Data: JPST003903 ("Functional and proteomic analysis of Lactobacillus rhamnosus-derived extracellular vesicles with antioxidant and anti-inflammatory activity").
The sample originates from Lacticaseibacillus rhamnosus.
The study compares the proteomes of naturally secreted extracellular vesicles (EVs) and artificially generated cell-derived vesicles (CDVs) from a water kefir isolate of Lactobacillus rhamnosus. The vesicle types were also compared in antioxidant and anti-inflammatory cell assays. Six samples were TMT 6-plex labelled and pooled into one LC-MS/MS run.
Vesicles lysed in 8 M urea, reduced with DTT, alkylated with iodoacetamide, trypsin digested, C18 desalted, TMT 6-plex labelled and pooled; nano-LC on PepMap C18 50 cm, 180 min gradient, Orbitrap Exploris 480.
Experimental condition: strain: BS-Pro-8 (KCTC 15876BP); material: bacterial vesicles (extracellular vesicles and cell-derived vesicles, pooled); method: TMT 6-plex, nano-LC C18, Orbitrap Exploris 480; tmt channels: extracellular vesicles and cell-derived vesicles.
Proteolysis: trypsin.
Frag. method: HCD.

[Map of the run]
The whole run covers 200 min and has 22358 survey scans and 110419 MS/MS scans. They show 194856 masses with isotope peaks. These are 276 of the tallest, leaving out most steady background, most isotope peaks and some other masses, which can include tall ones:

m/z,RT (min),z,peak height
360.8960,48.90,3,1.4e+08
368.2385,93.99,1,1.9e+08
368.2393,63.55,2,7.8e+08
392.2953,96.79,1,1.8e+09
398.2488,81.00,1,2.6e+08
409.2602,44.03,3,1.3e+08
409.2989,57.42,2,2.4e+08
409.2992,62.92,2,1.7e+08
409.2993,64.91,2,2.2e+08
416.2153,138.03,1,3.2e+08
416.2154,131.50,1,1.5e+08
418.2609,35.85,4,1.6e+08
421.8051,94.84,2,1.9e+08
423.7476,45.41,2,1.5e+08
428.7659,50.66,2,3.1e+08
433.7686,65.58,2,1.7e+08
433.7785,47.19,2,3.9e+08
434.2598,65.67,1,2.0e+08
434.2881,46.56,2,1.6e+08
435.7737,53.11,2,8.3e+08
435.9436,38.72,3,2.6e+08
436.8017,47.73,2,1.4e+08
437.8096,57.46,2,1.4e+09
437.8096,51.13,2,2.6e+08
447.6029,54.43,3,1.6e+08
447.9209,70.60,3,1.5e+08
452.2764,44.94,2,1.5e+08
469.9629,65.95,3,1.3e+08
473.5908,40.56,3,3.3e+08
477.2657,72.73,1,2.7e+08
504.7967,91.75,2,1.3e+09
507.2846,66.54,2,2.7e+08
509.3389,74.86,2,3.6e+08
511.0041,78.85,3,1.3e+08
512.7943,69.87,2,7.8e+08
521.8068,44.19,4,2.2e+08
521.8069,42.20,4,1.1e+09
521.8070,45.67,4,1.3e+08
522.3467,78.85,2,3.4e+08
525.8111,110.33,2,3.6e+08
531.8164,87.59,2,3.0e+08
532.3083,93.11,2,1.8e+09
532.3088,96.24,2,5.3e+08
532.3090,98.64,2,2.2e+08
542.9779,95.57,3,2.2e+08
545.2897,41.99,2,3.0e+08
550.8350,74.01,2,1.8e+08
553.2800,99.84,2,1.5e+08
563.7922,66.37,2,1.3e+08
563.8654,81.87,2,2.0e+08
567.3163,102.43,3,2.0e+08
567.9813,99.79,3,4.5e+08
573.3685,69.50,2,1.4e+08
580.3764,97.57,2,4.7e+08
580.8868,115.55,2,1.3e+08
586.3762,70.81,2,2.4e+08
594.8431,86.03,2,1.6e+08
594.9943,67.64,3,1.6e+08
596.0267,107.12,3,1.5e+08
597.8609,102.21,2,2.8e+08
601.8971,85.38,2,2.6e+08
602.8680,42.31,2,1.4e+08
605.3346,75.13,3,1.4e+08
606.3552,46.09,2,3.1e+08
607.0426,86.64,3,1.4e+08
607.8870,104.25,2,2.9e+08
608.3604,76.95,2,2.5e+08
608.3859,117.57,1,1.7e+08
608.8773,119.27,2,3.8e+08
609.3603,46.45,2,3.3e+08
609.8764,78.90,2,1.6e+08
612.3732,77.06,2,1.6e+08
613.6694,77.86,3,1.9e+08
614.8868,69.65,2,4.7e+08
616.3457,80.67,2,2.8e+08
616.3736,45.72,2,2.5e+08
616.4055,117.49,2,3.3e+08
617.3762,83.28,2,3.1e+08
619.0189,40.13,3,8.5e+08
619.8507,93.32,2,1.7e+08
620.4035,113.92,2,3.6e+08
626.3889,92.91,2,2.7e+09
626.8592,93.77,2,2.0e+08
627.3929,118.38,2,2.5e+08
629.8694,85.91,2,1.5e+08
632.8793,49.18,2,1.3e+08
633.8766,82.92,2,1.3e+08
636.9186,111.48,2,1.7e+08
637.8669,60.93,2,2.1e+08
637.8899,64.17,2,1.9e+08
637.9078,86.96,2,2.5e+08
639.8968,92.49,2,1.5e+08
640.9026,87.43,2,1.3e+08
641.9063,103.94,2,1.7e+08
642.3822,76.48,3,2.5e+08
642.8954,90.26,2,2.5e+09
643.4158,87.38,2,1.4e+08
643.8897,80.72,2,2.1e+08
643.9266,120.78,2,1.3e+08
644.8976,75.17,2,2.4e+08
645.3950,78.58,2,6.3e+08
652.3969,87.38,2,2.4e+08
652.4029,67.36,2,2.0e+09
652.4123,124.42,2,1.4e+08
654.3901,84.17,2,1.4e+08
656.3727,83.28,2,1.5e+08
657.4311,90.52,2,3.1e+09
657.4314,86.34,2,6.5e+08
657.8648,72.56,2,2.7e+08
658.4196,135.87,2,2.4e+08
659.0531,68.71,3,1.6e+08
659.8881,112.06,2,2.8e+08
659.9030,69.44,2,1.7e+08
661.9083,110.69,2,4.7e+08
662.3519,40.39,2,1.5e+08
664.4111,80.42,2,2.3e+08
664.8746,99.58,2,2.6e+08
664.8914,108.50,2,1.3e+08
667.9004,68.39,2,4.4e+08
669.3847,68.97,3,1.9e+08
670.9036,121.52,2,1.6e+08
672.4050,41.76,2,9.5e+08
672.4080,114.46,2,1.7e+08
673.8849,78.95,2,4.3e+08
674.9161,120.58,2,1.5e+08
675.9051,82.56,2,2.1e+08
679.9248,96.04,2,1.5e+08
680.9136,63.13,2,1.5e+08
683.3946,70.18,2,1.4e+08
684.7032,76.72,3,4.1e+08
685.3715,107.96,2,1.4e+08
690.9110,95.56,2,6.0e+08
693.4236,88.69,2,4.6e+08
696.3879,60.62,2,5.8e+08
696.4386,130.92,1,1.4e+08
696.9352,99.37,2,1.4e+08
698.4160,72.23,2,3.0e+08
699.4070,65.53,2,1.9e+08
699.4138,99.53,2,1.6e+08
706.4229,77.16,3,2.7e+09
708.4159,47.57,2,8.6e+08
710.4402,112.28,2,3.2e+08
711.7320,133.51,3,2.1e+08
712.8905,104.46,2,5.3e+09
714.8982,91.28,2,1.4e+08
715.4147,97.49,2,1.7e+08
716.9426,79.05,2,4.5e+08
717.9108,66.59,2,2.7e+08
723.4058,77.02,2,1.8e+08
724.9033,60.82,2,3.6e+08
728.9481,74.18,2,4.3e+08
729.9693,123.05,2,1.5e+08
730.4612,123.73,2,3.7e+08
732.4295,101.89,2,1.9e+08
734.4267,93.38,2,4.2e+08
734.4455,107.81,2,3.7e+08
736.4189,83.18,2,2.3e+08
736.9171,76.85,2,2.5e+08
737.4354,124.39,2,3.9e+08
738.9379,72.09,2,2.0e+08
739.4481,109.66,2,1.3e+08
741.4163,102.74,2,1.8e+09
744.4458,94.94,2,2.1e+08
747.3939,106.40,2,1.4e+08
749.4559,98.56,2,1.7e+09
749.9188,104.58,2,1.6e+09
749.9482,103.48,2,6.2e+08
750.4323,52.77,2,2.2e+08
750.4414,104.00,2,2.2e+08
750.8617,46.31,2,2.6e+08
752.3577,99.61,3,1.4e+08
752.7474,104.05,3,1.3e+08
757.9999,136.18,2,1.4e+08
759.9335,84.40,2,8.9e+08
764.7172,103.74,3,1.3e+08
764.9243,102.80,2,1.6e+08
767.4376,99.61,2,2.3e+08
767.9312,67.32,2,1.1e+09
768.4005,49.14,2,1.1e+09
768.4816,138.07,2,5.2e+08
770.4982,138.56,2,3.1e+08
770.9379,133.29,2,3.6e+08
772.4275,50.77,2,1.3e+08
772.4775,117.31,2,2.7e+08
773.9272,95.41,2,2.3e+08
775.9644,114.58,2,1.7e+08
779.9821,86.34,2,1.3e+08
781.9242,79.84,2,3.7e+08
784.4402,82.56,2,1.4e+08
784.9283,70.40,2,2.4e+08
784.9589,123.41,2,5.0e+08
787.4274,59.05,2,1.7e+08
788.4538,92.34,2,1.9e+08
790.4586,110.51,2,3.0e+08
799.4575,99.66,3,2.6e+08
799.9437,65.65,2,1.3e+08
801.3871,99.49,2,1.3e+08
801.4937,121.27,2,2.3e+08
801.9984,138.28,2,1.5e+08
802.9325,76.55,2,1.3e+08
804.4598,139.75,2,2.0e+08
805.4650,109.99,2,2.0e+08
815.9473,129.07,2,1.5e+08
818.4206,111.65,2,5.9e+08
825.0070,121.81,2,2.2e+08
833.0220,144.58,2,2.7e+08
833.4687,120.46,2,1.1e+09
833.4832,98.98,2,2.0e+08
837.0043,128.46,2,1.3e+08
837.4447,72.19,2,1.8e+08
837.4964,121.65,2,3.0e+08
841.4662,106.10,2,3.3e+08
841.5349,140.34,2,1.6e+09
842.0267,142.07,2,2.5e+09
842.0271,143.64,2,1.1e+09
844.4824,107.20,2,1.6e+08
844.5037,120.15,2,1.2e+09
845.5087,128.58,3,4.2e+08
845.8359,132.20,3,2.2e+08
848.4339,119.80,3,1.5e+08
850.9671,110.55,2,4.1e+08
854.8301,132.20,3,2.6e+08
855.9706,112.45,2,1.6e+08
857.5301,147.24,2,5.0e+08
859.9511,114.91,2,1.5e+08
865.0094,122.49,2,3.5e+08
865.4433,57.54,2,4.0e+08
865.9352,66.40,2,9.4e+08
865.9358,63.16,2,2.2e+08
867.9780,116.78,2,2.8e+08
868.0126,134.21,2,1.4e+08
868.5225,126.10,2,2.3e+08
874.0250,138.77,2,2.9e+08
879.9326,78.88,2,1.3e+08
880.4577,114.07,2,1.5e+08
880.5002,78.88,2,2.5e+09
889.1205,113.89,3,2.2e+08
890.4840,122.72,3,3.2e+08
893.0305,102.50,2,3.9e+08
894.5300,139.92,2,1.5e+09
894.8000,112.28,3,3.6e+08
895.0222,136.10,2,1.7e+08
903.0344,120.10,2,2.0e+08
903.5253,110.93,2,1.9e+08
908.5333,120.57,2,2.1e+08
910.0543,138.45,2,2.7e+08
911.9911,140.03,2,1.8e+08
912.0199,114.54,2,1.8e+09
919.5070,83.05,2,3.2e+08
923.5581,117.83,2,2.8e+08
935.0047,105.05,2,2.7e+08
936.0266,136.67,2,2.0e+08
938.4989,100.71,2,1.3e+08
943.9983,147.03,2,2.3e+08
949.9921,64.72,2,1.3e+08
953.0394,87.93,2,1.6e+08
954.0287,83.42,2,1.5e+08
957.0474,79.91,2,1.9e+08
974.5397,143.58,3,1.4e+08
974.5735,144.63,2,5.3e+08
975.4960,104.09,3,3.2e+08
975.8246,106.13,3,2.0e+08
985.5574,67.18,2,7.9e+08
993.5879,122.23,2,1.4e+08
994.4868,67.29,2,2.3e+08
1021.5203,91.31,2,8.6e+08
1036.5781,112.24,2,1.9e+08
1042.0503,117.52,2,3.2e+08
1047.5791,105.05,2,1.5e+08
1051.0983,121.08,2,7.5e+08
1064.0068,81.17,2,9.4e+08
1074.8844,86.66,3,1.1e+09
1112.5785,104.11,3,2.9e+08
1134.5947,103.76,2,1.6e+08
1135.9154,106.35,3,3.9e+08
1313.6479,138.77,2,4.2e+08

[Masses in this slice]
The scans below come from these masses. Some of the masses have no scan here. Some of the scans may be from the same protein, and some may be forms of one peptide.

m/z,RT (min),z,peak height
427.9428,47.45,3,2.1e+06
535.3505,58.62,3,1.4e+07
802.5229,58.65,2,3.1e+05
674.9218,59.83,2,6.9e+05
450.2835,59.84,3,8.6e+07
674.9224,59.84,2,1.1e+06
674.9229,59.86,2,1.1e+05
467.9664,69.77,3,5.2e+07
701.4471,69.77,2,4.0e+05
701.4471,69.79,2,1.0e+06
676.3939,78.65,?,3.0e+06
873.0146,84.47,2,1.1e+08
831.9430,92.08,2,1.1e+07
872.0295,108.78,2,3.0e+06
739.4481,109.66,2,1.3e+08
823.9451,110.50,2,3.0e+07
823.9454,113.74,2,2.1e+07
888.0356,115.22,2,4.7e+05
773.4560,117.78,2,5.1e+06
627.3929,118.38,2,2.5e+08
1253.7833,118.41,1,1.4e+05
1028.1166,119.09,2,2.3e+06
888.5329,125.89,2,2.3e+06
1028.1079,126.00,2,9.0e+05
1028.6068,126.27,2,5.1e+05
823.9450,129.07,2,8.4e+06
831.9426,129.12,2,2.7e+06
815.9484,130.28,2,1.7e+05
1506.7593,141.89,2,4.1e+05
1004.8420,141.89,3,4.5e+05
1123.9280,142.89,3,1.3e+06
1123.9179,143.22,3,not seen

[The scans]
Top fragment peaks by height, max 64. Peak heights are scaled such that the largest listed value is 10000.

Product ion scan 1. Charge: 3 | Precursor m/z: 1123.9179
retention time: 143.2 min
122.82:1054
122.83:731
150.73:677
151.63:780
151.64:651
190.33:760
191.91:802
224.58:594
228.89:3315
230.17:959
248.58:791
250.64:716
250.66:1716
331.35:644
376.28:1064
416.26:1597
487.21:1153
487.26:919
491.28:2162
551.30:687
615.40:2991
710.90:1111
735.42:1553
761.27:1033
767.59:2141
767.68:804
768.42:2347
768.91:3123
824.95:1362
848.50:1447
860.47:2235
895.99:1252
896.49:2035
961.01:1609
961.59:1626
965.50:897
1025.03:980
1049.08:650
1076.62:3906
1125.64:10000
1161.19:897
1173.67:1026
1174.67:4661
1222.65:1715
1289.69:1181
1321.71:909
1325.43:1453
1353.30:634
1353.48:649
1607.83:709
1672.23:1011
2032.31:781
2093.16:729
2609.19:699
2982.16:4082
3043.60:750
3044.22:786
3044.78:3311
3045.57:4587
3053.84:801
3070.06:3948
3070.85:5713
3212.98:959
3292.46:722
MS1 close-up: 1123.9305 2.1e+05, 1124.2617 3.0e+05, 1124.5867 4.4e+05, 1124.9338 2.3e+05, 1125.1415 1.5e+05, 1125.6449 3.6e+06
Explained peaks: b9++ 768.42 | b11++ 860.47 | b12++ isotope 896.49 | y12 1222.65 | y4 416.26 | b10++ 824.95 | b12++ 895.99 | b8++ 710.90 | b14++ 1025.03 | tag ion 230.17 | y13 1321.71 | y9 965.50
Best hit: [TMT6plex]-K[TMT6plex]QLEGYQDDLAAEEVGTVTYIGDGIAR
Reliability: high, 90%

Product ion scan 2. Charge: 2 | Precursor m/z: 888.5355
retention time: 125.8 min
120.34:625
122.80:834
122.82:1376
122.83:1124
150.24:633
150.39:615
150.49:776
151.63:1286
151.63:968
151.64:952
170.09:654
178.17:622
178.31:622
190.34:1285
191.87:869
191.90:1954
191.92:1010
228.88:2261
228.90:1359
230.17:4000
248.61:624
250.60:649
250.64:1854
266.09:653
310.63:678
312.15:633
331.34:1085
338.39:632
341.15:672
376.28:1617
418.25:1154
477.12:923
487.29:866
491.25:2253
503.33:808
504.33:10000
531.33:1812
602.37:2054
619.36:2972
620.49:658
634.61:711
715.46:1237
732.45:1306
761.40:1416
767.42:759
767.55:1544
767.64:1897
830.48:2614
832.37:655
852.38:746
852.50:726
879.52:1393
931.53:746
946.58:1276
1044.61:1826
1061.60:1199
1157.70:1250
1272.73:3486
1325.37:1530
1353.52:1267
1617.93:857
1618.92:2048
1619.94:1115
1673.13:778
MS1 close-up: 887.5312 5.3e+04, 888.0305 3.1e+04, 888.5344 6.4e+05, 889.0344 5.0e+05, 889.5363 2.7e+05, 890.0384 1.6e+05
Explained peaks: y2 504.33 | tag ion 230.17 | b10 1272.73 | y3 619.36 | b6 830.48 | b4 602.37 | b8 1044.61 | b3 531.33 | y1 376.28 | parent-H2O++ 879.52 | y4 732.45 | y6 946.58 | b9 1157.70 | y7 1061.60 | b2 418.25 | b7 931.53
Best hit: [TMT6plex]-TSIAIDTILN[Deamidated]QK[TMT6plex]
Reliability: very high, 99%

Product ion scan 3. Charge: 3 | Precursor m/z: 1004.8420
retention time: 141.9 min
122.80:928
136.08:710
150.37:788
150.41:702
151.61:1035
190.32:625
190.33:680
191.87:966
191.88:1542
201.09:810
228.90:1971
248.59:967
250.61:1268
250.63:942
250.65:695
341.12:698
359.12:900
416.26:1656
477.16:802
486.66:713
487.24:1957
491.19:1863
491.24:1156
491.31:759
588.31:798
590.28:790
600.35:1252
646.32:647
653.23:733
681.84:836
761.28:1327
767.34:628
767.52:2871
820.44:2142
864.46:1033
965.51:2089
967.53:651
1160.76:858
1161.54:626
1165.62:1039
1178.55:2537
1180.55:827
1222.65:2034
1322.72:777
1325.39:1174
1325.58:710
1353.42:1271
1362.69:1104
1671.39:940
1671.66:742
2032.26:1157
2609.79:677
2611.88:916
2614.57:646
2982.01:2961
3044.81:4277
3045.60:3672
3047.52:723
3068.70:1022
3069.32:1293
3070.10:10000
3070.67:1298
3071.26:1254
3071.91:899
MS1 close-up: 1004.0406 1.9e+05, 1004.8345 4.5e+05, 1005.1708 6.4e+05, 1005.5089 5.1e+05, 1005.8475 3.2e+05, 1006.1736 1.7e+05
Against scan 1, the neutral mass is about 357.23 Da lighter. Recurring here: scan 1's y4, y9 and y12.
Explained peaks: b8 1178.55 | b5 820.44 | y9 965.51 | y12 1222.65 | y4 416.26 | b3 600.35 | b10 1362.69 | y11 1165.62 | y8 864.46 | y6 588.31 | imm(Y) 136.08 | b8-NH3 1161.54
Best hit: [TMT6plex]-QLEGYQDDLAAEEVGTVTYIGDGIAR
Reliability: high, 90%

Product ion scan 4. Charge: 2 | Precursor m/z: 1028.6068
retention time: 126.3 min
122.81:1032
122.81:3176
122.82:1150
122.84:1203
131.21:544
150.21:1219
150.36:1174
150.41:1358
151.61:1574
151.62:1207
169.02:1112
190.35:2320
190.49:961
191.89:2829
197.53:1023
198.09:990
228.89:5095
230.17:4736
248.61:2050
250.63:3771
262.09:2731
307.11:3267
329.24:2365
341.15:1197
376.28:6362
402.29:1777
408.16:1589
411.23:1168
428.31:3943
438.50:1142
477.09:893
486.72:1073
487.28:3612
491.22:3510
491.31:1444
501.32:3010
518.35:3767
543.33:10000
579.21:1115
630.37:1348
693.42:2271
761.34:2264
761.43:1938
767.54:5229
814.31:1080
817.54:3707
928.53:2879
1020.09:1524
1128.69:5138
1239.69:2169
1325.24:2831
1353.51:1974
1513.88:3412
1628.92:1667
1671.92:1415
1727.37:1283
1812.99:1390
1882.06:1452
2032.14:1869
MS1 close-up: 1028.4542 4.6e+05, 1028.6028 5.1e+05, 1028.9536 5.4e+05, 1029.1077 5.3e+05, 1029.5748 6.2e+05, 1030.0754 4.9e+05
Explained peaks: b3 543.33 | y1 376.28 | y9 1128.69 | tag ion 230.17 | b2 428.31 | y6 817.54 | y13 1513.88 | b7 928.53 | b1 329.24 | y14 1628.92 | parent-NH3++ 1020.09 | b4 630.37
Best hit: [TMT6plex]-VVN[Deamidated]SLGQPVDGLGTIK[TMT6plex]
Reliability: high, 85%

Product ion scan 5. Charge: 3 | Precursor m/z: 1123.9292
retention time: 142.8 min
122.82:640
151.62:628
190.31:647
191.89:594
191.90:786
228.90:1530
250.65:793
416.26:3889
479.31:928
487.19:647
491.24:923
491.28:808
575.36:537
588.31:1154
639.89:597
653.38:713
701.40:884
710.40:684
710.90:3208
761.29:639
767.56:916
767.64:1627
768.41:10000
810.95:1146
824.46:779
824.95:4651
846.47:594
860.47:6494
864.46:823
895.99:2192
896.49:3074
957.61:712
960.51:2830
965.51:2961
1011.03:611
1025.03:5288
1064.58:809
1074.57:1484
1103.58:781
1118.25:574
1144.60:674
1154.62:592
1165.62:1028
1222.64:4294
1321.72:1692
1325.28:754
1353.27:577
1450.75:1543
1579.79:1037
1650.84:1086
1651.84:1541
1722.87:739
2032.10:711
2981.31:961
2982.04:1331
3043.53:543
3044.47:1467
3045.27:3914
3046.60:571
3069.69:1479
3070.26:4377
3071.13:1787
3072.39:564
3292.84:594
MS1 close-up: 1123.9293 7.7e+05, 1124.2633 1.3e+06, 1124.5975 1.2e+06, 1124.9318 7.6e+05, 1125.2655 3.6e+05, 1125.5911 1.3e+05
The same precursor as scan 1 and at about the same time. Shared peaks include scan 1's b10++, b11++, b12++, b14++, y4, y9, y12 and y13.
Explained peaks: b9++ 768.41 | b11++ 860.47 | b14++ 1025.03 | b10++ 824.95 | y12 1222.64 | y4 416.26 | b8++ 710.90 | b12++ isotope 896.49 | y9 965.51 | b13++ 960.51 | b12++ 895.99 | y13 1321.72 | y14 1450.75 | y16 isotope 1651.84 | b15++ 1074.57 | y6 588.31 | y16 1650.84 | y15 1579.79 | y11 1165.62 | b4++ 479.31 | y7 701.40 | y8 864.46 | y10 1064.58 | b7++ 653.38 | b4 957.61 | b17-H2O++ 1144.60 | parent-NH3+++ 1118.25
Best hit: [TMT6plex]-K[TMT6plex]QLEGYQDDLAAEEVGTVTYIGDGIAR
Reliability: very high, 99%

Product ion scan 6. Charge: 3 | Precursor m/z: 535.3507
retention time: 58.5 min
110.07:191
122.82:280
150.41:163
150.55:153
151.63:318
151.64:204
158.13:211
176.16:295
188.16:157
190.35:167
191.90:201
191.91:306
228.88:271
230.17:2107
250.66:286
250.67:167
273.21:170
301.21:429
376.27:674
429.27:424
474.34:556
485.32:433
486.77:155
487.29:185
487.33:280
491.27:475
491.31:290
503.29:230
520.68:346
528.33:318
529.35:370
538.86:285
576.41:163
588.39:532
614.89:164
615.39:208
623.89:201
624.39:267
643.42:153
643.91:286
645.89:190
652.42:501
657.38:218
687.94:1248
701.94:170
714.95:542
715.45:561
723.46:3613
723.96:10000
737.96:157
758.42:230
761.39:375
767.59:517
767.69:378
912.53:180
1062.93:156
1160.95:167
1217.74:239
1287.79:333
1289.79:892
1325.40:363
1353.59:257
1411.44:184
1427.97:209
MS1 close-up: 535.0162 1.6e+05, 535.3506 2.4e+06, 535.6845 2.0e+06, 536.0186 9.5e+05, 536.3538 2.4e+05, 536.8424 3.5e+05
Explained peaks: tag ion 230.17 | y1 376.27 | y4++ 474.34 | y6++ 588.39 | y7++ 652.42 | b1 301.21 | b2 429.27 | parent-H2O+++ 529.35 | b3 528.33 | y7-NH3++ 643.91 | y5++ 538.86 | b5 758.42 | b4 657.38 | b7++ isotope 615.39 | a1 273.21 | b7++ 614.89 | y7-H2O++ 643.42
Best hit: [TMT6plex]-AQVETLK[TMT6plex]K[TMT6plex]
Reliability: very high, 99%

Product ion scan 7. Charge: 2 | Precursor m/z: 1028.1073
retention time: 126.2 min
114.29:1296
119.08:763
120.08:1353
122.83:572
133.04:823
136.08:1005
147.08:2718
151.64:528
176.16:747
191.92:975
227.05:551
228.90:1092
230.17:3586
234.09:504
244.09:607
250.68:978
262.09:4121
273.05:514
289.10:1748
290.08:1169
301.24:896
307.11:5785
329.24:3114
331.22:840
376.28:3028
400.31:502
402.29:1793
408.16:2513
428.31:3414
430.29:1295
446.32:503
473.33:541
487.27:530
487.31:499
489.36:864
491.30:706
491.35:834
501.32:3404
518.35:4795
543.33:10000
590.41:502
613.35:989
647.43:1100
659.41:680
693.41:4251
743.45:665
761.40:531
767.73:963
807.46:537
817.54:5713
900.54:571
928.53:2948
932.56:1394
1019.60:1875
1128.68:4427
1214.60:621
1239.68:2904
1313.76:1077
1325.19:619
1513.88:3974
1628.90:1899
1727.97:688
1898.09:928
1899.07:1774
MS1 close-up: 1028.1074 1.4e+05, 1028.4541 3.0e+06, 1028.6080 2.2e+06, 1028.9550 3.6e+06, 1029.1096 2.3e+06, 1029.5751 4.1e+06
Relative to scan 4, the neutral mass is about 1.00 Da lighter. The peaks in common include that scan's b1, b2, y1, y6, y9 and y13.
Explained peaks: y6 817.54 | y9 1128.68 | y13 1513.88 | tag ion 230.17 | b2 428.31 | b1 329.24 | y1 376.28 | parent-NH3++ 1019.60 | y7 932.56 | y4 647.43 | y11 1313.76 | a1 301.24 | y2 489.36 | y3 590.41 | a2 400.31
Best hit: [TMT6plex]-VVNSLGQPVDGLGTIK[TMT6plex]
Reliability: high, 90%

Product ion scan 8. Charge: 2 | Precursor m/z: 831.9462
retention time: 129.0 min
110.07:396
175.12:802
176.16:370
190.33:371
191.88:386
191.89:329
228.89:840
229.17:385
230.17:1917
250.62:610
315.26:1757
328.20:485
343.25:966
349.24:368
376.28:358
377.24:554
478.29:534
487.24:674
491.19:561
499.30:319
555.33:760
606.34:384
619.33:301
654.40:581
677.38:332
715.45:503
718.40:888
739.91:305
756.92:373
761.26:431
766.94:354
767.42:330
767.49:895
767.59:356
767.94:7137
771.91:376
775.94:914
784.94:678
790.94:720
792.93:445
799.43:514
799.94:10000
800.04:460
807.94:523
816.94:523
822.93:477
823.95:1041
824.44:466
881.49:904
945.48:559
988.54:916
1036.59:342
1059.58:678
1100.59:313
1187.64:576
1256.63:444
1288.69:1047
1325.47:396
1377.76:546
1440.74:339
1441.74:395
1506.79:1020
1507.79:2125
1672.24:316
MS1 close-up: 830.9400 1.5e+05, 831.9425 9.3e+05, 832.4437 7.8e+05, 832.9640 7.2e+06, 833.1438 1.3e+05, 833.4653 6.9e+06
Explained peaks: parent-CH4SO++ 799.94 | tag ion 230.17 | a1 315.26 | b1 343.25 | y9-CH4SO 881.49 | b4 718.40 | y1 175.12 | b3-CH4SO 555.33 | b4-CH4SO 654.40 | y9 945.48 | y3-NH3 328.20 | parent-H2O++ 822.93 | y12-CH4SO 1256.63 | b8-CH4SO 1036.59 | y5-CH4SO 499.30 | b8 1100.59 | b3 619.33
Best hit: [TMT6plex]-IM[Oxidation]EVPVGEAM[Oxidation]IGR
Reliability: high, 90%

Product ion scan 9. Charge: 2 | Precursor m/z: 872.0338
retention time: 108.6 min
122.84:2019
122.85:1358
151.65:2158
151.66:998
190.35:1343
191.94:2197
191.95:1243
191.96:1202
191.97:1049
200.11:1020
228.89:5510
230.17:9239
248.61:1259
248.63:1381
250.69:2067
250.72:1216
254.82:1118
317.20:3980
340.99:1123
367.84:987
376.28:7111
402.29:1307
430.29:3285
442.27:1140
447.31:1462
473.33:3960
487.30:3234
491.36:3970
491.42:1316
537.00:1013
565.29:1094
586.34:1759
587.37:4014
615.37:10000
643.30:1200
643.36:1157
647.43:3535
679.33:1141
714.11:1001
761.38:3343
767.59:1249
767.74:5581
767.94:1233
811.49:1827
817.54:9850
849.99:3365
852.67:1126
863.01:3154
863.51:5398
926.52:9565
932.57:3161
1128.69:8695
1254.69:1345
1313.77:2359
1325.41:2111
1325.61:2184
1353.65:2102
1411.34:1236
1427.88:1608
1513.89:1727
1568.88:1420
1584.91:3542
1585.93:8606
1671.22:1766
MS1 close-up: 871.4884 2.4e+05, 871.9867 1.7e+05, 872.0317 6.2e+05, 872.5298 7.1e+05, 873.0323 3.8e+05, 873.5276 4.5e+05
Against scan 7, this peptide measures about 312.15 Da lighter. Recurring here: that scan's y1, y4, y6, y7, y9 and y11.
Explained peaks: b4 615.37 | y6 817.54 | b7 926.52 | tag ion 230.17 | y9 1128.69 | y1 376.28 | parent-NH3++ 863.51 | a4 587.37 | b1 317.20 | y4 647.43 | b2 430.29 | y7 932.57 | parent-H2O++ 863.01 | y11 1313.77 | b6 811.49 | b11 1254.69 | a2 402.29
Best hit: [TMT6plex]-SLGQPVDGLGTIK[TMT6plex]
Reliability: high, 90%

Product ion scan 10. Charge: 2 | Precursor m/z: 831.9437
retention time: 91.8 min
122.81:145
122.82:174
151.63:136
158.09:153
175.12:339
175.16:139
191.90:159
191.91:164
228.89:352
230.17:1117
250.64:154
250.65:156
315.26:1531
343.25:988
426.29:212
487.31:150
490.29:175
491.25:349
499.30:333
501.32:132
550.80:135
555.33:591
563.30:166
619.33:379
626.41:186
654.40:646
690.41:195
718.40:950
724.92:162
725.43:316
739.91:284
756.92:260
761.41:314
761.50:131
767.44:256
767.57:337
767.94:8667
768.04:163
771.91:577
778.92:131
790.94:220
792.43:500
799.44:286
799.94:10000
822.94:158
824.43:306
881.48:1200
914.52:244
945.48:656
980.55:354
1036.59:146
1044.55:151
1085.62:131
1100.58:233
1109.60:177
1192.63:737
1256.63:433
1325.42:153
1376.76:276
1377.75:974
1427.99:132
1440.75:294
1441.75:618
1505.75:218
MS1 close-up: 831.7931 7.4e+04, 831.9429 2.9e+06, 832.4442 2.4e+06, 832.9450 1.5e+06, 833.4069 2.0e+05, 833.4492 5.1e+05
The same precursor as scan 8, but 37 min earlier. The peaks in common include that scan's b1, b3, b4, b8, y1 and y9.
Explained peaks: parent-CH4SO++ 799.94 | a1 315.26 | y9-CH4SO 881.48 | tag ion 230.17 | b1 343.25 | b4 718.40 | y9 945.48 | b4-CH4SO 654.40 | b3-CH4SO 555.33 | y12-CH4SO 1256.63 | b3 619.33 | y10-CH4SO 980.55 | y1 175.12 | y5-CH4SO 499.30 | b6 914.52 | b8 1100.58 | b2-CH4SO 426.29 | a4 690.41 | y11-CH4SO 1109.60 | b2 490.29 | y5 563.30 | parent-H2O++ 822.94 | y1-NH3 158.09 | y10 1044.55 | b8-CH4SO 1036.59
Best hit: [TMT6plex]-IM[Oxidation]EVPVGEAM[Oxidation]IGR
Reliability: very high, 99%

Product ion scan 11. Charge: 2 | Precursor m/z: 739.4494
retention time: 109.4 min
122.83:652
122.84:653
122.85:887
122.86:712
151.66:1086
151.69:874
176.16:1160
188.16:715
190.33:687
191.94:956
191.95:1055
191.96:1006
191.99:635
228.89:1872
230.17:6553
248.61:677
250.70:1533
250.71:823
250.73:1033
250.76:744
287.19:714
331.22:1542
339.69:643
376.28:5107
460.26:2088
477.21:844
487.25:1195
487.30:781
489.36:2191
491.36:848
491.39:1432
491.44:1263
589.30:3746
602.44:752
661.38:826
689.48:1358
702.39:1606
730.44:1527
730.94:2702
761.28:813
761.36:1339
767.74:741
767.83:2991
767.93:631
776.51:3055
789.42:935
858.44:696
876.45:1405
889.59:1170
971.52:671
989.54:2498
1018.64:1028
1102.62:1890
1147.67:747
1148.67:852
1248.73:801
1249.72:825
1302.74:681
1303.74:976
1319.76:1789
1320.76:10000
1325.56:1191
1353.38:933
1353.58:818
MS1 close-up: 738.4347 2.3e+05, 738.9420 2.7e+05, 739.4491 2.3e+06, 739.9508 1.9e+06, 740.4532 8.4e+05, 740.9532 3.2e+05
Explained peaks: tag ion 230.17 | y1 376.28 | b3 589.30 | y5 776.51 | parent-H2O++ isotope 730.94 | b7 989.54 | y2 489.36 | b2 460.26 | b8 1102.62 | b4 702.39 | b1 331.22 | parent-H2O++ 730.44 | b6 876.45 | y4 689.48 | y6 889.59 | y7 1018.64 | b5 789.42 | y8 isotope 1148.67 | y3 602.44 | y8 1147.67 | b6-H2O 858.44 | b7-H2O 971.52
Best hit: [TMT6plex]-TEEISSLIK[TMT6plex]
Reliability: very high, 99%

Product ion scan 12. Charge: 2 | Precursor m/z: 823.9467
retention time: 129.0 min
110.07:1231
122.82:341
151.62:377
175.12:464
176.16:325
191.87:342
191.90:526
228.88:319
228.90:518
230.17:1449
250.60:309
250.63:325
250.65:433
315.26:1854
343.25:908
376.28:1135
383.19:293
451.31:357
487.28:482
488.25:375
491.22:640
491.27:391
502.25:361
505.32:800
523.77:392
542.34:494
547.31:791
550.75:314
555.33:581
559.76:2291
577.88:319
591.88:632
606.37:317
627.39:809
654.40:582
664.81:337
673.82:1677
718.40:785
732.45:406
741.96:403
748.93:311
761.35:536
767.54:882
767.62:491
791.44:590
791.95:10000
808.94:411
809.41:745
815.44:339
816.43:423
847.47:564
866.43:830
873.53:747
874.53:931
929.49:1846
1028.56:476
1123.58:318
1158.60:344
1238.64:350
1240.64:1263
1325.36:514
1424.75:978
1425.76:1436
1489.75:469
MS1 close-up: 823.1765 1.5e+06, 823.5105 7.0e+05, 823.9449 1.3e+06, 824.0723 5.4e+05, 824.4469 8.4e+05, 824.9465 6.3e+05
Relative to scan 10, the neutral mass is about 15.99 Da lighter. Recurring here: that scan's b1, b4 and y1. Shifted by that mass: that scan's y5 to 547.31, y9 to 929.49, y10 to 1028.56.
Explained peaks: parent-CH4SO++ 791.95 | a1 315.26 | y9 929.49 | tag ion 230.17 | y12-CH4SO 1240.64 | b1 343.25 | y5 547.31 | b4 718.40 | b4-CH4SO 654.40 | b3-CH4SO 555.33 | y10 1028.56 | y1 175.12
Best hit: [TMT6plex]-IM[Oxidation]EVPVGEAMIGR
Reliability: high, 90%

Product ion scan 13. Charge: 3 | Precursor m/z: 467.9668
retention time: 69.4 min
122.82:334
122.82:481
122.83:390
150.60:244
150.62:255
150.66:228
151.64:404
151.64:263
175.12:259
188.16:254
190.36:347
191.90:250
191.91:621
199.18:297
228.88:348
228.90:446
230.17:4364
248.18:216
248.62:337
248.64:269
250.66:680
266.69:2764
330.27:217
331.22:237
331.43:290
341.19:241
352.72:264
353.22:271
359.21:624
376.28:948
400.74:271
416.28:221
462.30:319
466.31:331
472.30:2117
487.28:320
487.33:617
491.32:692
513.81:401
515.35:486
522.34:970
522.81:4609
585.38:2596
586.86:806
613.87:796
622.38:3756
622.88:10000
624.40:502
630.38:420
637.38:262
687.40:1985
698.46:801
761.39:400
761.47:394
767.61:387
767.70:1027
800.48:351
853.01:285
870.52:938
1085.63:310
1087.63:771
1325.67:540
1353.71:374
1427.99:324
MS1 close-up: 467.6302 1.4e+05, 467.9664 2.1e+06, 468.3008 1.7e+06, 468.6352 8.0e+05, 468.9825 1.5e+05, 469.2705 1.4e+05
Explained peaks: tag ion 230.17 | y2++ 266.69 | b3 585.38 | b2 472.30 | y4-NH3 687.40 | y7++ 522.34 | y1 376.28 | b6 870.52 | b4 698.46 | b1 359.21 | y2-NH3 515.35 | y3-NH3 630.38 | b7++ 513.81 | y5-NH3 800.48 | y5-NH3++ 400.74 | y4++ 352.72 | a1 331.22
Best hit: [TMT6plex]-ELIIGDRK[TMT6plex]
Reliability: very high, 99%

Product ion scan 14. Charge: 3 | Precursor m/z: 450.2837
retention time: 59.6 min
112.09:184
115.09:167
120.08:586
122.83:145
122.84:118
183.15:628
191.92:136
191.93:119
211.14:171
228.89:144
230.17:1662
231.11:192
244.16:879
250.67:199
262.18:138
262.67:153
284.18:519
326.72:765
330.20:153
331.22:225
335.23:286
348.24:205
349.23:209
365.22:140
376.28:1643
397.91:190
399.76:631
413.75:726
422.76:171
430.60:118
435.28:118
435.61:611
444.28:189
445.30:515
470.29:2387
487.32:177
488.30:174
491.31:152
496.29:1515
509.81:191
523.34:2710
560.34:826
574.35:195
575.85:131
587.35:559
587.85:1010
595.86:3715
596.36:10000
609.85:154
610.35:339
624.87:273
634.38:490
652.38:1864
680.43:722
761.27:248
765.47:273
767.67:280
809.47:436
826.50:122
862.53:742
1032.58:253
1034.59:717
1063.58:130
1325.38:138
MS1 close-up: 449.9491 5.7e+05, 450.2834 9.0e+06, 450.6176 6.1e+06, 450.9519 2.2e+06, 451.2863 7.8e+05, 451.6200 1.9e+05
Explained peaks: y2 523.34 | b2-NH3 470.29 | y3 652.38 | tag ion 230.17 | y1 376.28 | b2++ 244.16 | y5 862.53 | b5++ 413.75 | b4-NH3 680.43 | imm(F) 120.08 | b3-NH3++ 284.18 | y3-H2O 634.38 | b5-NH3 809.47 | y4 765.47 | b1 331.22 | b4++ 349.23 | y6++ 509.81 | parent-H2O+++ 444.28 | imm(R-NH3) 112.09 | b2 487.32 | y5-H2O++ 422.76 | y2++ 262.18 | b5 826.50
Best hit: [TMT6plex]-TRPIEFK[TMT6plex]
Reliability: very high, 99%

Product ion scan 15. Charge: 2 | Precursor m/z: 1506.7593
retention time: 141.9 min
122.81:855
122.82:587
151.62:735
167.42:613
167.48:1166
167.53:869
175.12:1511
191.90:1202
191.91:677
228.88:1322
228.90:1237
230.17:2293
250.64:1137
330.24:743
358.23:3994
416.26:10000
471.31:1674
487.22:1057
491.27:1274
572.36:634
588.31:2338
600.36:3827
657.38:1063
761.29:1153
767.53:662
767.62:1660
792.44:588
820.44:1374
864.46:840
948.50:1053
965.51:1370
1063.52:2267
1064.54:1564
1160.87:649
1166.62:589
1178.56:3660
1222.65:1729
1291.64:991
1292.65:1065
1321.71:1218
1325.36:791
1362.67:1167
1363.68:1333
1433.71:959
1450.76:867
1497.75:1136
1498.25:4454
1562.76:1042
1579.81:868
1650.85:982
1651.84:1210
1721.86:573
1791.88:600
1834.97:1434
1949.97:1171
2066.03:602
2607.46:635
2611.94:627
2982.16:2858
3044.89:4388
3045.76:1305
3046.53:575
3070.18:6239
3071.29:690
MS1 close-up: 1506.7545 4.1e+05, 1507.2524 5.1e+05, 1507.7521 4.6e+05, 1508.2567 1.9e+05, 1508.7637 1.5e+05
Same neutral mass as scan 3, at another charge and at about the same time. Recurring here: that scan's b5, b8, b10, y4, y6, y8, y9 and y12.
Explained peaks: y4 416.26 | parent-NH3++ 1498.25 | b1 358.23 | b3 600.36 | b8 1178.56 | y6 588.31 | tag ion 230.17 | b7 1063.52 | y12 1222.65 | b2 471.31 | y1 175.12 | y18 1834.97 | b5 820.44 | y9 965.51 | b10 isotope 1363.68 | y13 1321.71 | y16 isotope 1651.84 | y19 1949.97 | b10 1362.67 | parent-H2O++ 1497.75 | b9 isotope 1292.65 | b4 657.38 | b6 948.50 | b12 1562.76 | b9 1291.64 | y16 1650.85 | b11 1433.71 | y15 1579.81 | y14 1450.76 | y8 864.46 | a1 330.24 | a3 572.36 | a5 792.44 | y17 1721.86
Best hit: [TMT6plex]-QLEGYQDDLAAEEVGTVTYIGDGIAR
Reliability: very high, 99%

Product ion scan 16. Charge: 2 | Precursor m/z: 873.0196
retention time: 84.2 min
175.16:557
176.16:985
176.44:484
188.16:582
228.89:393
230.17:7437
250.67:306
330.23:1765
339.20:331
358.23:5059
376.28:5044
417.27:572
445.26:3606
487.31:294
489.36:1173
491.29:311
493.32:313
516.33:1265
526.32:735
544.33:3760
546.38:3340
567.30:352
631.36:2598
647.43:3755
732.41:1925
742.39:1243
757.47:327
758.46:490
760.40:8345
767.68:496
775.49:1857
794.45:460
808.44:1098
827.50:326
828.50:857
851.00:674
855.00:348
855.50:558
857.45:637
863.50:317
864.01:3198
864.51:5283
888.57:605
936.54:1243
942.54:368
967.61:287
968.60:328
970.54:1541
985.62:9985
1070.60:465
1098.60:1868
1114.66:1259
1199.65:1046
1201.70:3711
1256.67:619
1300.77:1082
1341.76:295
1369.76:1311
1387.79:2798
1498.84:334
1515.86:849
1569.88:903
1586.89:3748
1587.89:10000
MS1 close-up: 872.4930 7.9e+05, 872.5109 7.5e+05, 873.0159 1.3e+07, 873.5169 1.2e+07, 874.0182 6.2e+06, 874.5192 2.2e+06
Explained peaks: y7 985.62 | b5 760.40 | tag ion 230.17 | parent-NH3++ 864.51 | b1 358.23 | y1 376.28 | b3 544.33 | y4 647.43 | y9 1201.70 | b2 445.26 | y3 546.38 | parent-H2O++ 864.01 | y11 1387.79 | b4 631.36 | a5 732.41 | b8 1098.60 | y5 775.49 | a1 330.23 | b7 970.54 | b11 1369.76 | a3 516.33 | y8 1114.66 | b5-H2O 742.39 | y2 489.36 | y10 1300.77 | b9 1199.65 | b3-H2O 526.32 | b6 857.45 | b10 1256.67 | y6 888.57 | a2 417.27 | y5-NH3 758.46 | a8 1070.60 | a7 942.54 | internal-PLQ 339.20 | y7-NH3 968.60 | y5-H2O 757.47 | y7++ 493.32 | a11 1341.76 | y7-H2O 967.61
Best hit: [TMT6plex]-QSVSEPLQTGLK[TMT6plex]
Reliability: very high, 99%

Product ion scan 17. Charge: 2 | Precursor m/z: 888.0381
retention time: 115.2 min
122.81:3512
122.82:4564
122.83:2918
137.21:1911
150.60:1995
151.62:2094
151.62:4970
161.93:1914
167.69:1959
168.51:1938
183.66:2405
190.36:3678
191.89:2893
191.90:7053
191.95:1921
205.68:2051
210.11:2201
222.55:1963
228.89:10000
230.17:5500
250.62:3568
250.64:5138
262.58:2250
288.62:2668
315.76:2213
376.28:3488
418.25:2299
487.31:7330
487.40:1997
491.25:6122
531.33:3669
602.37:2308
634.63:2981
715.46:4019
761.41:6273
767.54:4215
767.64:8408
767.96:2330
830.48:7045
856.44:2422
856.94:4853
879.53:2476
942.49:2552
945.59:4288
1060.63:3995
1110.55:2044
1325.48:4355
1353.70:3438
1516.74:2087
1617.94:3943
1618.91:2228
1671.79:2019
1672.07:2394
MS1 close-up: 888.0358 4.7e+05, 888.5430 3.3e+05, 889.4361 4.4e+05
Compared with scan 2, this peptide measures about 0.99 Da lighter. The peaks in common include scan 2's b2, b3, b4, b6 and y1. Moved by the same mass: that scan's y6 to 945.59, y7 to 1060.63.
Explained peaks: b6 830.48 | tag ion 230.17 | y6 945.59 | b5 715.46 | y7 1060.63 | b3 531.33 | y1 376.28 | parent-NH3++ 879.53 | b4 602.37 | b2 418.25
Best hit: [TMT6plex]-TSIAIDTILNQK[TMT6plex]
Reliability: very high, 99%

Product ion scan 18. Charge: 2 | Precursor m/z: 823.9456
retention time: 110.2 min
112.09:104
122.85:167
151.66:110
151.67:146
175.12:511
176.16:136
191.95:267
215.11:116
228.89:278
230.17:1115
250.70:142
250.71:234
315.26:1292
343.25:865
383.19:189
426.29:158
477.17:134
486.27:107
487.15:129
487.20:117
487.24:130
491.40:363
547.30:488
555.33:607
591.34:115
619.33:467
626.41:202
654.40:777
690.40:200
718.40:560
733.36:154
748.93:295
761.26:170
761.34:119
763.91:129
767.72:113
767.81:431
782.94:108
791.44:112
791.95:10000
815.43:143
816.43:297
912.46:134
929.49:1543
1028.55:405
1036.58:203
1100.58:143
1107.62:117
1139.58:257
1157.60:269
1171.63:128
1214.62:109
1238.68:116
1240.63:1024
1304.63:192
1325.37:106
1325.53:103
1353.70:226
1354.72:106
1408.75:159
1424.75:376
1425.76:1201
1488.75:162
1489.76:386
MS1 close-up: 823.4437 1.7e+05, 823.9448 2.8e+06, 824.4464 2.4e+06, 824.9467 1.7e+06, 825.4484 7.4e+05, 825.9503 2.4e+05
The same precursor as scan 12, but 19 min earlier. Recurring here: scan 12's b1, b4, y1, y5, y9 and y10.
Explained peaks: parent-CH4SO++ 791.95 | y9 929.49 | a1 315.26 | tag ion 230.17 | y12-CH4SO 1240.63 | b1 343.25 | b4-CH4SO 654.40 | b3-CH4SO 555.33 | b4 718.40 | y1 175.12 | y5 547.30 | b3 619.33 | y10 1028.55 | y11 1157.60 | y11-H2O 1139.58 | b8-CH4SO 1036.58 | a4 690.40 | y12 1304.63 | internal-PVGE 383.19 | b2-CH4SO 426.29 | y7 733.36 | parent-NH3++ 815.43 | b8 1100.58 | y9-NH3 912.46 | b9 1171.63 | b9-CH4SO 1107.62 | y2-NH3 215.11 | a3 591.34 | imm(R-NH3) 112.09
Best hit: [TMT6plex]-IM[Oxidation]EVPVGEAMIGR
Reliability: very high, 99%

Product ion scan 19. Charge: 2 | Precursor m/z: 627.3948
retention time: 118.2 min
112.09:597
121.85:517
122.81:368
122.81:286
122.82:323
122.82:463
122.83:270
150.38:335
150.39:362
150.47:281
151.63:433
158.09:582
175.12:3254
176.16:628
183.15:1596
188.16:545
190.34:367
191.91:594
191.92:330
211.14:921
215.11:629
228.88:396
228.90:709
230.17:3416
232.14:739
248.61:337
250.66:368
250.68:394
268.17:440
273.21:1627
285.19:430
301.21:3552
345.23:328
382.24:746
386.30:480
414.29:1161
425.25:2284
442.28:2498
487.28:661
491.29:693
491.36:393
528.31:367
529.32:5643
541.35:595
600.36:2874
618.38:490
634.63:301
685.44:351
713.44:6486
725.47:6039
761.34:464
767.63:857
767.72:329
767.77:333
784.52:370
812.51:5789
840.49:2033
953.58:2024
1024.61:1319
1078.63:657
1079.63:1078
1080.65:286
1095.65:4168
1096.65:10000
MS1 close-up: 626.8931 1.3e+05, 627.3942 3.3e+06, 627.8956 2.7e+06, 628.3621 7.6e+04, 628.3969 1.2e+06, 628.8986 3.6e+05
Explained peaks: b5 713.44 | y7 725.47 | b6 812.51 | b3 529.32 | b1 301.21 | tag ion 230.17 | y1 175.12 | b4 600.36 | y4 442.28 | y4-NH3 425.25 | y8 840.49 | y9 953.58 | a1 273.21 | internal-PI-CO 183.15 | b2 414.29 | internal-PI 211.14 | y2 232.14 | y2-NH3 215.11 | imm(R-NH3) 112.09 | y5 541.35 | y1-NH3 158.09 | parent-H2O++ 618.38 | a2 386.30 | internal-PIG 268.17 | a6 784.52 | a5 685.44 | y3 345.23
Best hit: [TMT6plex]-AIDALVPIGR
Reliability: very high, 99%

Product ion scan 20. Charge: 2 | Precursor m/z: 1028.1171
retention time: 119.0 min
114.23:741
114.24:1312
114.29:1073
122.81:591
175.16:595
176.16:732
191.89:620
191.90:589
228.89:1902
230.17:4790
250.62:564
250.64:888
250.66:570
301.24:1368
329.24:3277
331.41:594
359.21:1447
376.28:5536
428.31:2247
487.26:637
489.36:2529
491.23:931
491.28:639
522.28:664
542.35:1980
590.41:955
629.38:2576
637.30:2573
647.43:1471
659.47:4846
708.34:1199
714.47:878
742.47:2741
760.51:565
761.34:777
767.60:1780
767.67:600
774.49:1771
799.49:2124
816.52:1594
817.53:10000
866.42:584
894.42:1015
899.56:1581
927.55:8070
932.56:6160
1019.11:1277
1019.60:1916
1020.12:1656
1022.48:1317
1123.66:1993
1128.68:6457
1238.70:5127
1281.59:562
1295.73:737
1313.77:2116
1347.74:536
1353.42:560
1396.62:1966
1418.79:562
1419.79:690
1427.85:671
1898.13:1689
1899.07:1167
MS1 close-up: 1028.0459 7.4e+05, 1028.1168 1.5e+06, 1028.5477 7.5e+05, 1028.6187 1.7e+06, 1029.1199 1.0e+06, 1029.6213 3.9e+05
Same precursor as scan 7, but 7 min earlier. Shared peaks include scan 7's y1, y2, y3, y4, y6, y7, y9 and y11.
Explained peaks: y6 817.53 | b7 927.55 | y9 1128.68 | y7 932.56 | y1 376.28 | b10 1238.70 | tag ion 230.17 | b1 329.24 | b5 742.47 | b4 629.38 | y2 489.36 | b2 428.31 | b6 799.49 | y11 1313.77 | b9 1123.66 | b3 542.35 | parent-NH3++ 1019.60 | a7 899.56 | y4 647.43 | a1 301.24 | parent-H2O++ 1019.11 | y3 590.41 | a5 714.47 | b11 1295.73 | y5 760.51
Best hit: [TMT6plex]-VVNSLGQPVDGLGTIK[TMT6plex]
Reliability: very high, 99%

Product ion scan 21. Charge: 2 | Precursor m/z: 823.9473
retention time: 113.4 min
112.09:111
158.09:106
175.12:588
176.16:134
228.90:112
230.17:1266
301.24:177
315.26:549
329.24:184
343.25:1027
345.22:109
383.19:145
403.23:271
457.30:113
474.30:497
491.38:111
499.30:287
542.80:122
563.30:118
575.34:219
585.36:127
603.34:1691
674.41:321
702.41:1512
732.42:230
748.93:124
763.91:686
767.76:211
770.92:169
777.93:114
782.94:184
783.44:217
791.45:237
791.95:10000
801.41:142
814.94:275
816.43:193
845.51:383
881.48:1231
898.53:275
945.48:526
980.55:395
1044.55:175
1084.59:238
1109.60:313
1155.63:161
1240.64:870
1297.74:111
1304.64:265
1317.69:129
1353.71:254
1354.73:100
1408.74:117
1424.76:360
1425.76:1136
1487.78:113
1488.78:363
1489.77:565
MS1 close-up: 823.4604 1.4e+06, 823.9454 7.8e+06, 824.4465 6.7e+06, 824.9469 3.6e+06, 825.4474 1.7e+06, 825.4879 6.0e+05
Same precursor as scan 18, but 3 min later. A modification may sit on another residue here, which would move the fragments between the two sites. Recurring here: that scan's b1, y1 and y12.
Explained peaks: parent-CH4SO++ 791.95 | b3 603.34 | b4 702.41 | tag ion 230.17 | y9-CH4SO 881.48 | b1 343.25 | y12-CH4SO 1240.64 | y1 175.12 | a1 315.26 | y9 945.48 | b2 474.30 | y10-CH4SO 980.55 | a4 674.41 | y11-CH4SO 1109.60 | y5-CH4SO 499.30 | b6 898.53 | parent-H2O++ 814.94 | y12 1304.64 | b8 1084.59 | a3 575.34 | y10 1044.55 | b9 1155.63 | internal-PVGE 383.19 | y5 563.30 | imm(R-NH3) 112.09 | y3 345.22 | y1-NH3 158.09
Best hit: [TMT6plex]-IMEVPVGEAM[Oxidation]IGR
Reliability: very high, 99%
Probable co-eluting peptide: [TMT6plex]-VQGAFIPSVDVER [z=2] - y3 403.23 | b2 457.30 | b4 585.36 | b5 732.42 | y7 801.41 | b6 845.51 | y12 1317.69

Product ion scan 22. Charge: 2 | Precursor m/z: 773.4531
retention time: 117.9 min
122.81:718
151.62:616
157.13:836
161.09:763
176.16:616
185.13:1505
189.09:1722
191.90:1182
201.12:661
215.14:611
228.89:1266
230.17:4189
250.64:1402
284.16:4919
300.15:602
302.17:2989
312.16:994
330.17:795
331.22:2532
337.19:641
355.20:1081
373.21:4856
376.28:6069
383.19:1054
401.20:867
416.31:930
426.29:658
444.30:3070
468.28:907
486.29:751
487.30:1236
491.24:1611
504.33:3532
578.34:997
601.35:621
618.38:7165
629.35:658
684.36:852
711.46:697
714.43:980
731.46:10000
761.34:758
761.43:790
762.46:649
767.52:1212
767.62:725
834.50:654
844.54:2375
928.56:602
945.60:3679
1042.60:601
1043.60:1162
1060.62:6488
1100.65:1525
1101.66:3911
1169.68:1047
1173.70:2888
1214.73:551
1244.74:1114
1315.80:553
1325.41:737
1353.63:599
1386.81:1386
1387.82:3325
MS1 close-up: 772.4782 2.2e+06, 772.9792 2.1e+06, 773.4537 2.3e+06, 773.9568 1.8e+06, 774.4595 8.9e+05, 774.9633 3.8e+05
Against scan 17, this peptide measures about 229.17 Da lighter. Recurring here: scan 17's y1, y6 and y7. Shifted by that mass: scan 17's b2 to 189.09, b3 to 302.17, b4 to 373.21, b5 to 486.29.
Explained peaks: y4 731.46 | y3 618.38 | y7 1060.62 | y1 376.28 | b3-H2O 284.16 | b4 373.21 | tag ion 230.17 | y6 945.60 | y2 504.33 | b3 302.17 | y8 1173.70 | y5 844.54 | b2 189.09 | internal-IA 185.13 | y2-NH3 487.30 | y7-NH3 1043.60 | y9 1244.74 | b4-H2O 355.20 | internal-IDT-H2O 312.16 | y4-NH3 714.43 | b5-H2O 468.28 | internal-AIDT 401.20 | b7-H2O 684.36 | internal-IA-CO 157.13 | internal-IDT 330.17 | a2 161.09 | b5 486.29 | internal-SI 201.12 | y3-NH3 601.35 | internal-TI 215.14 | internal-AID 300.15 | y7-H2O 1042.60
Best hit: TSIAIDTILNQK[TMT6plex]
Reliability: very high, 99%

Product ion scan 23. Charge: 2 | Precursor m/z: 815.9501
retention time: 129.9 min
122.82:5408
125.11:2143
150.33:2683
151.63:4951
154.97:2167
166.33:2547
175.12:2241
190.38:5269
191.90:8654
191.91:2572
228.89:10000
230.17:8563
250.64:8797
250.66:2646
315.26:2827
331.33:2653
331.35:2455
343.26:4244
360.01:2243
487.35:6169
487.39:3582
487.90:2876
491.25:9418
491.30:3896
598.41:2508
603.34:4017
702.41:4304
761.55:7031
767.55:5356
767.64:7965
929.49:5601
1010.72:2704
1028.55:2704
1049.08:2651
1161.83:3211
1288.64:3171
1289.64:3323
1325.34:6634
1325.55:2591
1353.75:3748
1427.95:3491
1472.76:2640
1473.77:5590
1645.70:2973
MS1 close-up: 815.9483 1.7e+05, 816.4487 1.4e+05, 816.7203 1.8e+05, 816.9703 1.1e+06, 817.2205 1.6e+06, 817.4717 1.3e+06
Against scan 18, the neutral mass is about 15.99 Da lighter. Shared peaks include that scan's b1, y1, y9 and y10. Shifted by that mass: that scan's b3 to 603.34, b4 to 702.41, y12 to 1288.64.
Explained peaks: tag ion 230.17 | y9 929.49 | b4 702.41 | b1 343.26 | b3 603.34 | y12 isotope 1289.64 | y12 1288.64 | a1 315.26 | y10 1028.55 | y1 175.12
Best hit: [TMT6plex]-IMEVPVGEAMIGR
Reliability: high, 90%

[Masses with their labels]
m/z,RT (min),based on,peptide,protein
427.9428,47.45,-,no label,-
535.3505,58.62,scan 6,[TMT6plex]-AQVETLK[TMT6plex]K[TMT6plex],atpA
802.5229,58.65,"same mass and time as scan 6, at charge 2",[TMT6plex]-AQVETLK[TMT6plex]K[TMT6plex],atpA
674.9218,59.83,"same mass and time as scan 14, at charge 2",[TMT6plex]-TRPIEFK[TMT6plex],atpA
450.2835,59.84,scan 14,[TMT6plex]-TRPIEFK[TMT6plex],atpA
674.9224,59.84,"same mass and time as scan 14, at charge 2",[TMT6plex]-TRPIEFK[TMT6plex],atpA
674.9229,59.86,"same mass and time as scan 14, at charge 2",[TMT6plex]-TRPIEFK[TMT6plex],atpA
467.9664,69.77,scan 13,[TMT6plex]-ELIIGDRK[TMT6plex],atpA
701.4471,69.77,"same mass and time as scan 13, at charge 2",[TMT6plex]-ELIIGDRK[TMT6plex],atpA
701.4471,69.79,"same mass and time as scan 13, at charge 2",[TMT6plex]-ELIIGDRK[TMT6plex],atpA
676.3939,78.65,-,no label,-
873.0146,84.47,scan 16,[TMT6plex]-QSVSEPLQTGLK[TMT6plex],atpA
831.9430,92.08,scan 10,[TMT6plex]-IM[Oxidation]EVPVGEAM[Oxidation]IGR,atpA
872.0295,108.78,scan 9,[TMT6plex]-SLGQPVDGLGTIK[TMT6plex],atpA
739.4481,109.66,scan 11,[TMT6plex]-TEEISSLIK[TMT6plex],atpA
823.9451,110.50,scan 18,[TMT6plex]-IM[Oxidation]EVPVGEAMIGR,atpA
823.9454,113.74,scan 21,[TMT6plex]-IMEVPVGEAM[Oxidation]IGR,atpA
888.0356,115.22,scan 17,[TMT6plex]-TSIAIDTILNQK[TMT6plex],atpA
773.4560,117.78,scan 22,TSIAIDTILNQK[TMT6plex],atpA
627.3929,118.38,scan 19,[TMT6plex]-AIDALVPIGR,atpA
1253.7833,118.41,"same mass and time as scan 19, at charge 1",[TMT6plex]-AIDALVPIGR,atpA
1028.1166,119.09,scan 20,[TMT6plex]-VVNSLGQPVDGLGTIK[TMT6plex],atpA
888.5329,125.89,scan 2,[TMT6plex]-TSIAIDTILN[Deamidated]QK[TMT6plex],atpA
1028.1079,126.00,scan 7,[TMT6plex]-VVNSLGQPVDGLGTIK[TMT6plex],atpA
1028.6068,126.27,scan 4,[TMT6plex]-VVN[Deamidated]SLGQPVDGLGTIK[TMT6plex],atpA
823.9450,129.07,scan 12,[TMT6plex]-IM[Oxidation]EVPVGEAMIGR,atpA
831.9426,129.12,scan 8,[TMT6plex]-IM[Oxidation]EVPVGEAM[Oxidation]IGR,atpA
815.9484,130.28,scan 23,[TMT6plex]-IMEVPVGEAMIGR,atpA
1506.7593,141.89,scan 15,[TMT6plex]-QLEGYQDDLAAEEVGTVTYIGDGIAR,atpA
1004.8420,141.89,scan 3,[TMT6plex]-QLEGYQDDLAAEEVGTVTYIGDGIAR,atpA
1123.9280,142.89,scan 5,[TMT6plex]-K[TMT6plex]QLEGYQDDLAAEEVGTVTYIGDGIAR,atpA
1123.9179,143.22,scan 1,[TMT6plex]-K[TMT6plex]QLEGYQDDLAAEEVGTVTYIGDGIAR,atpA

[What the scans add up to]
- Scans 1, 2, 3, 4, 5, 6, 7, 8, 9, 10, 11, 12, 13, 14, 15, 16, 17, 18, 19, 20, 21, 22 and 23: 12 peptides of ATP synthase subunit alpha (atpA, A0A508Z424). These scans cover residues 5-40, 94-122, 126-132, 140-161, 165-172, 176-187 and 207-214 of its 509 residues.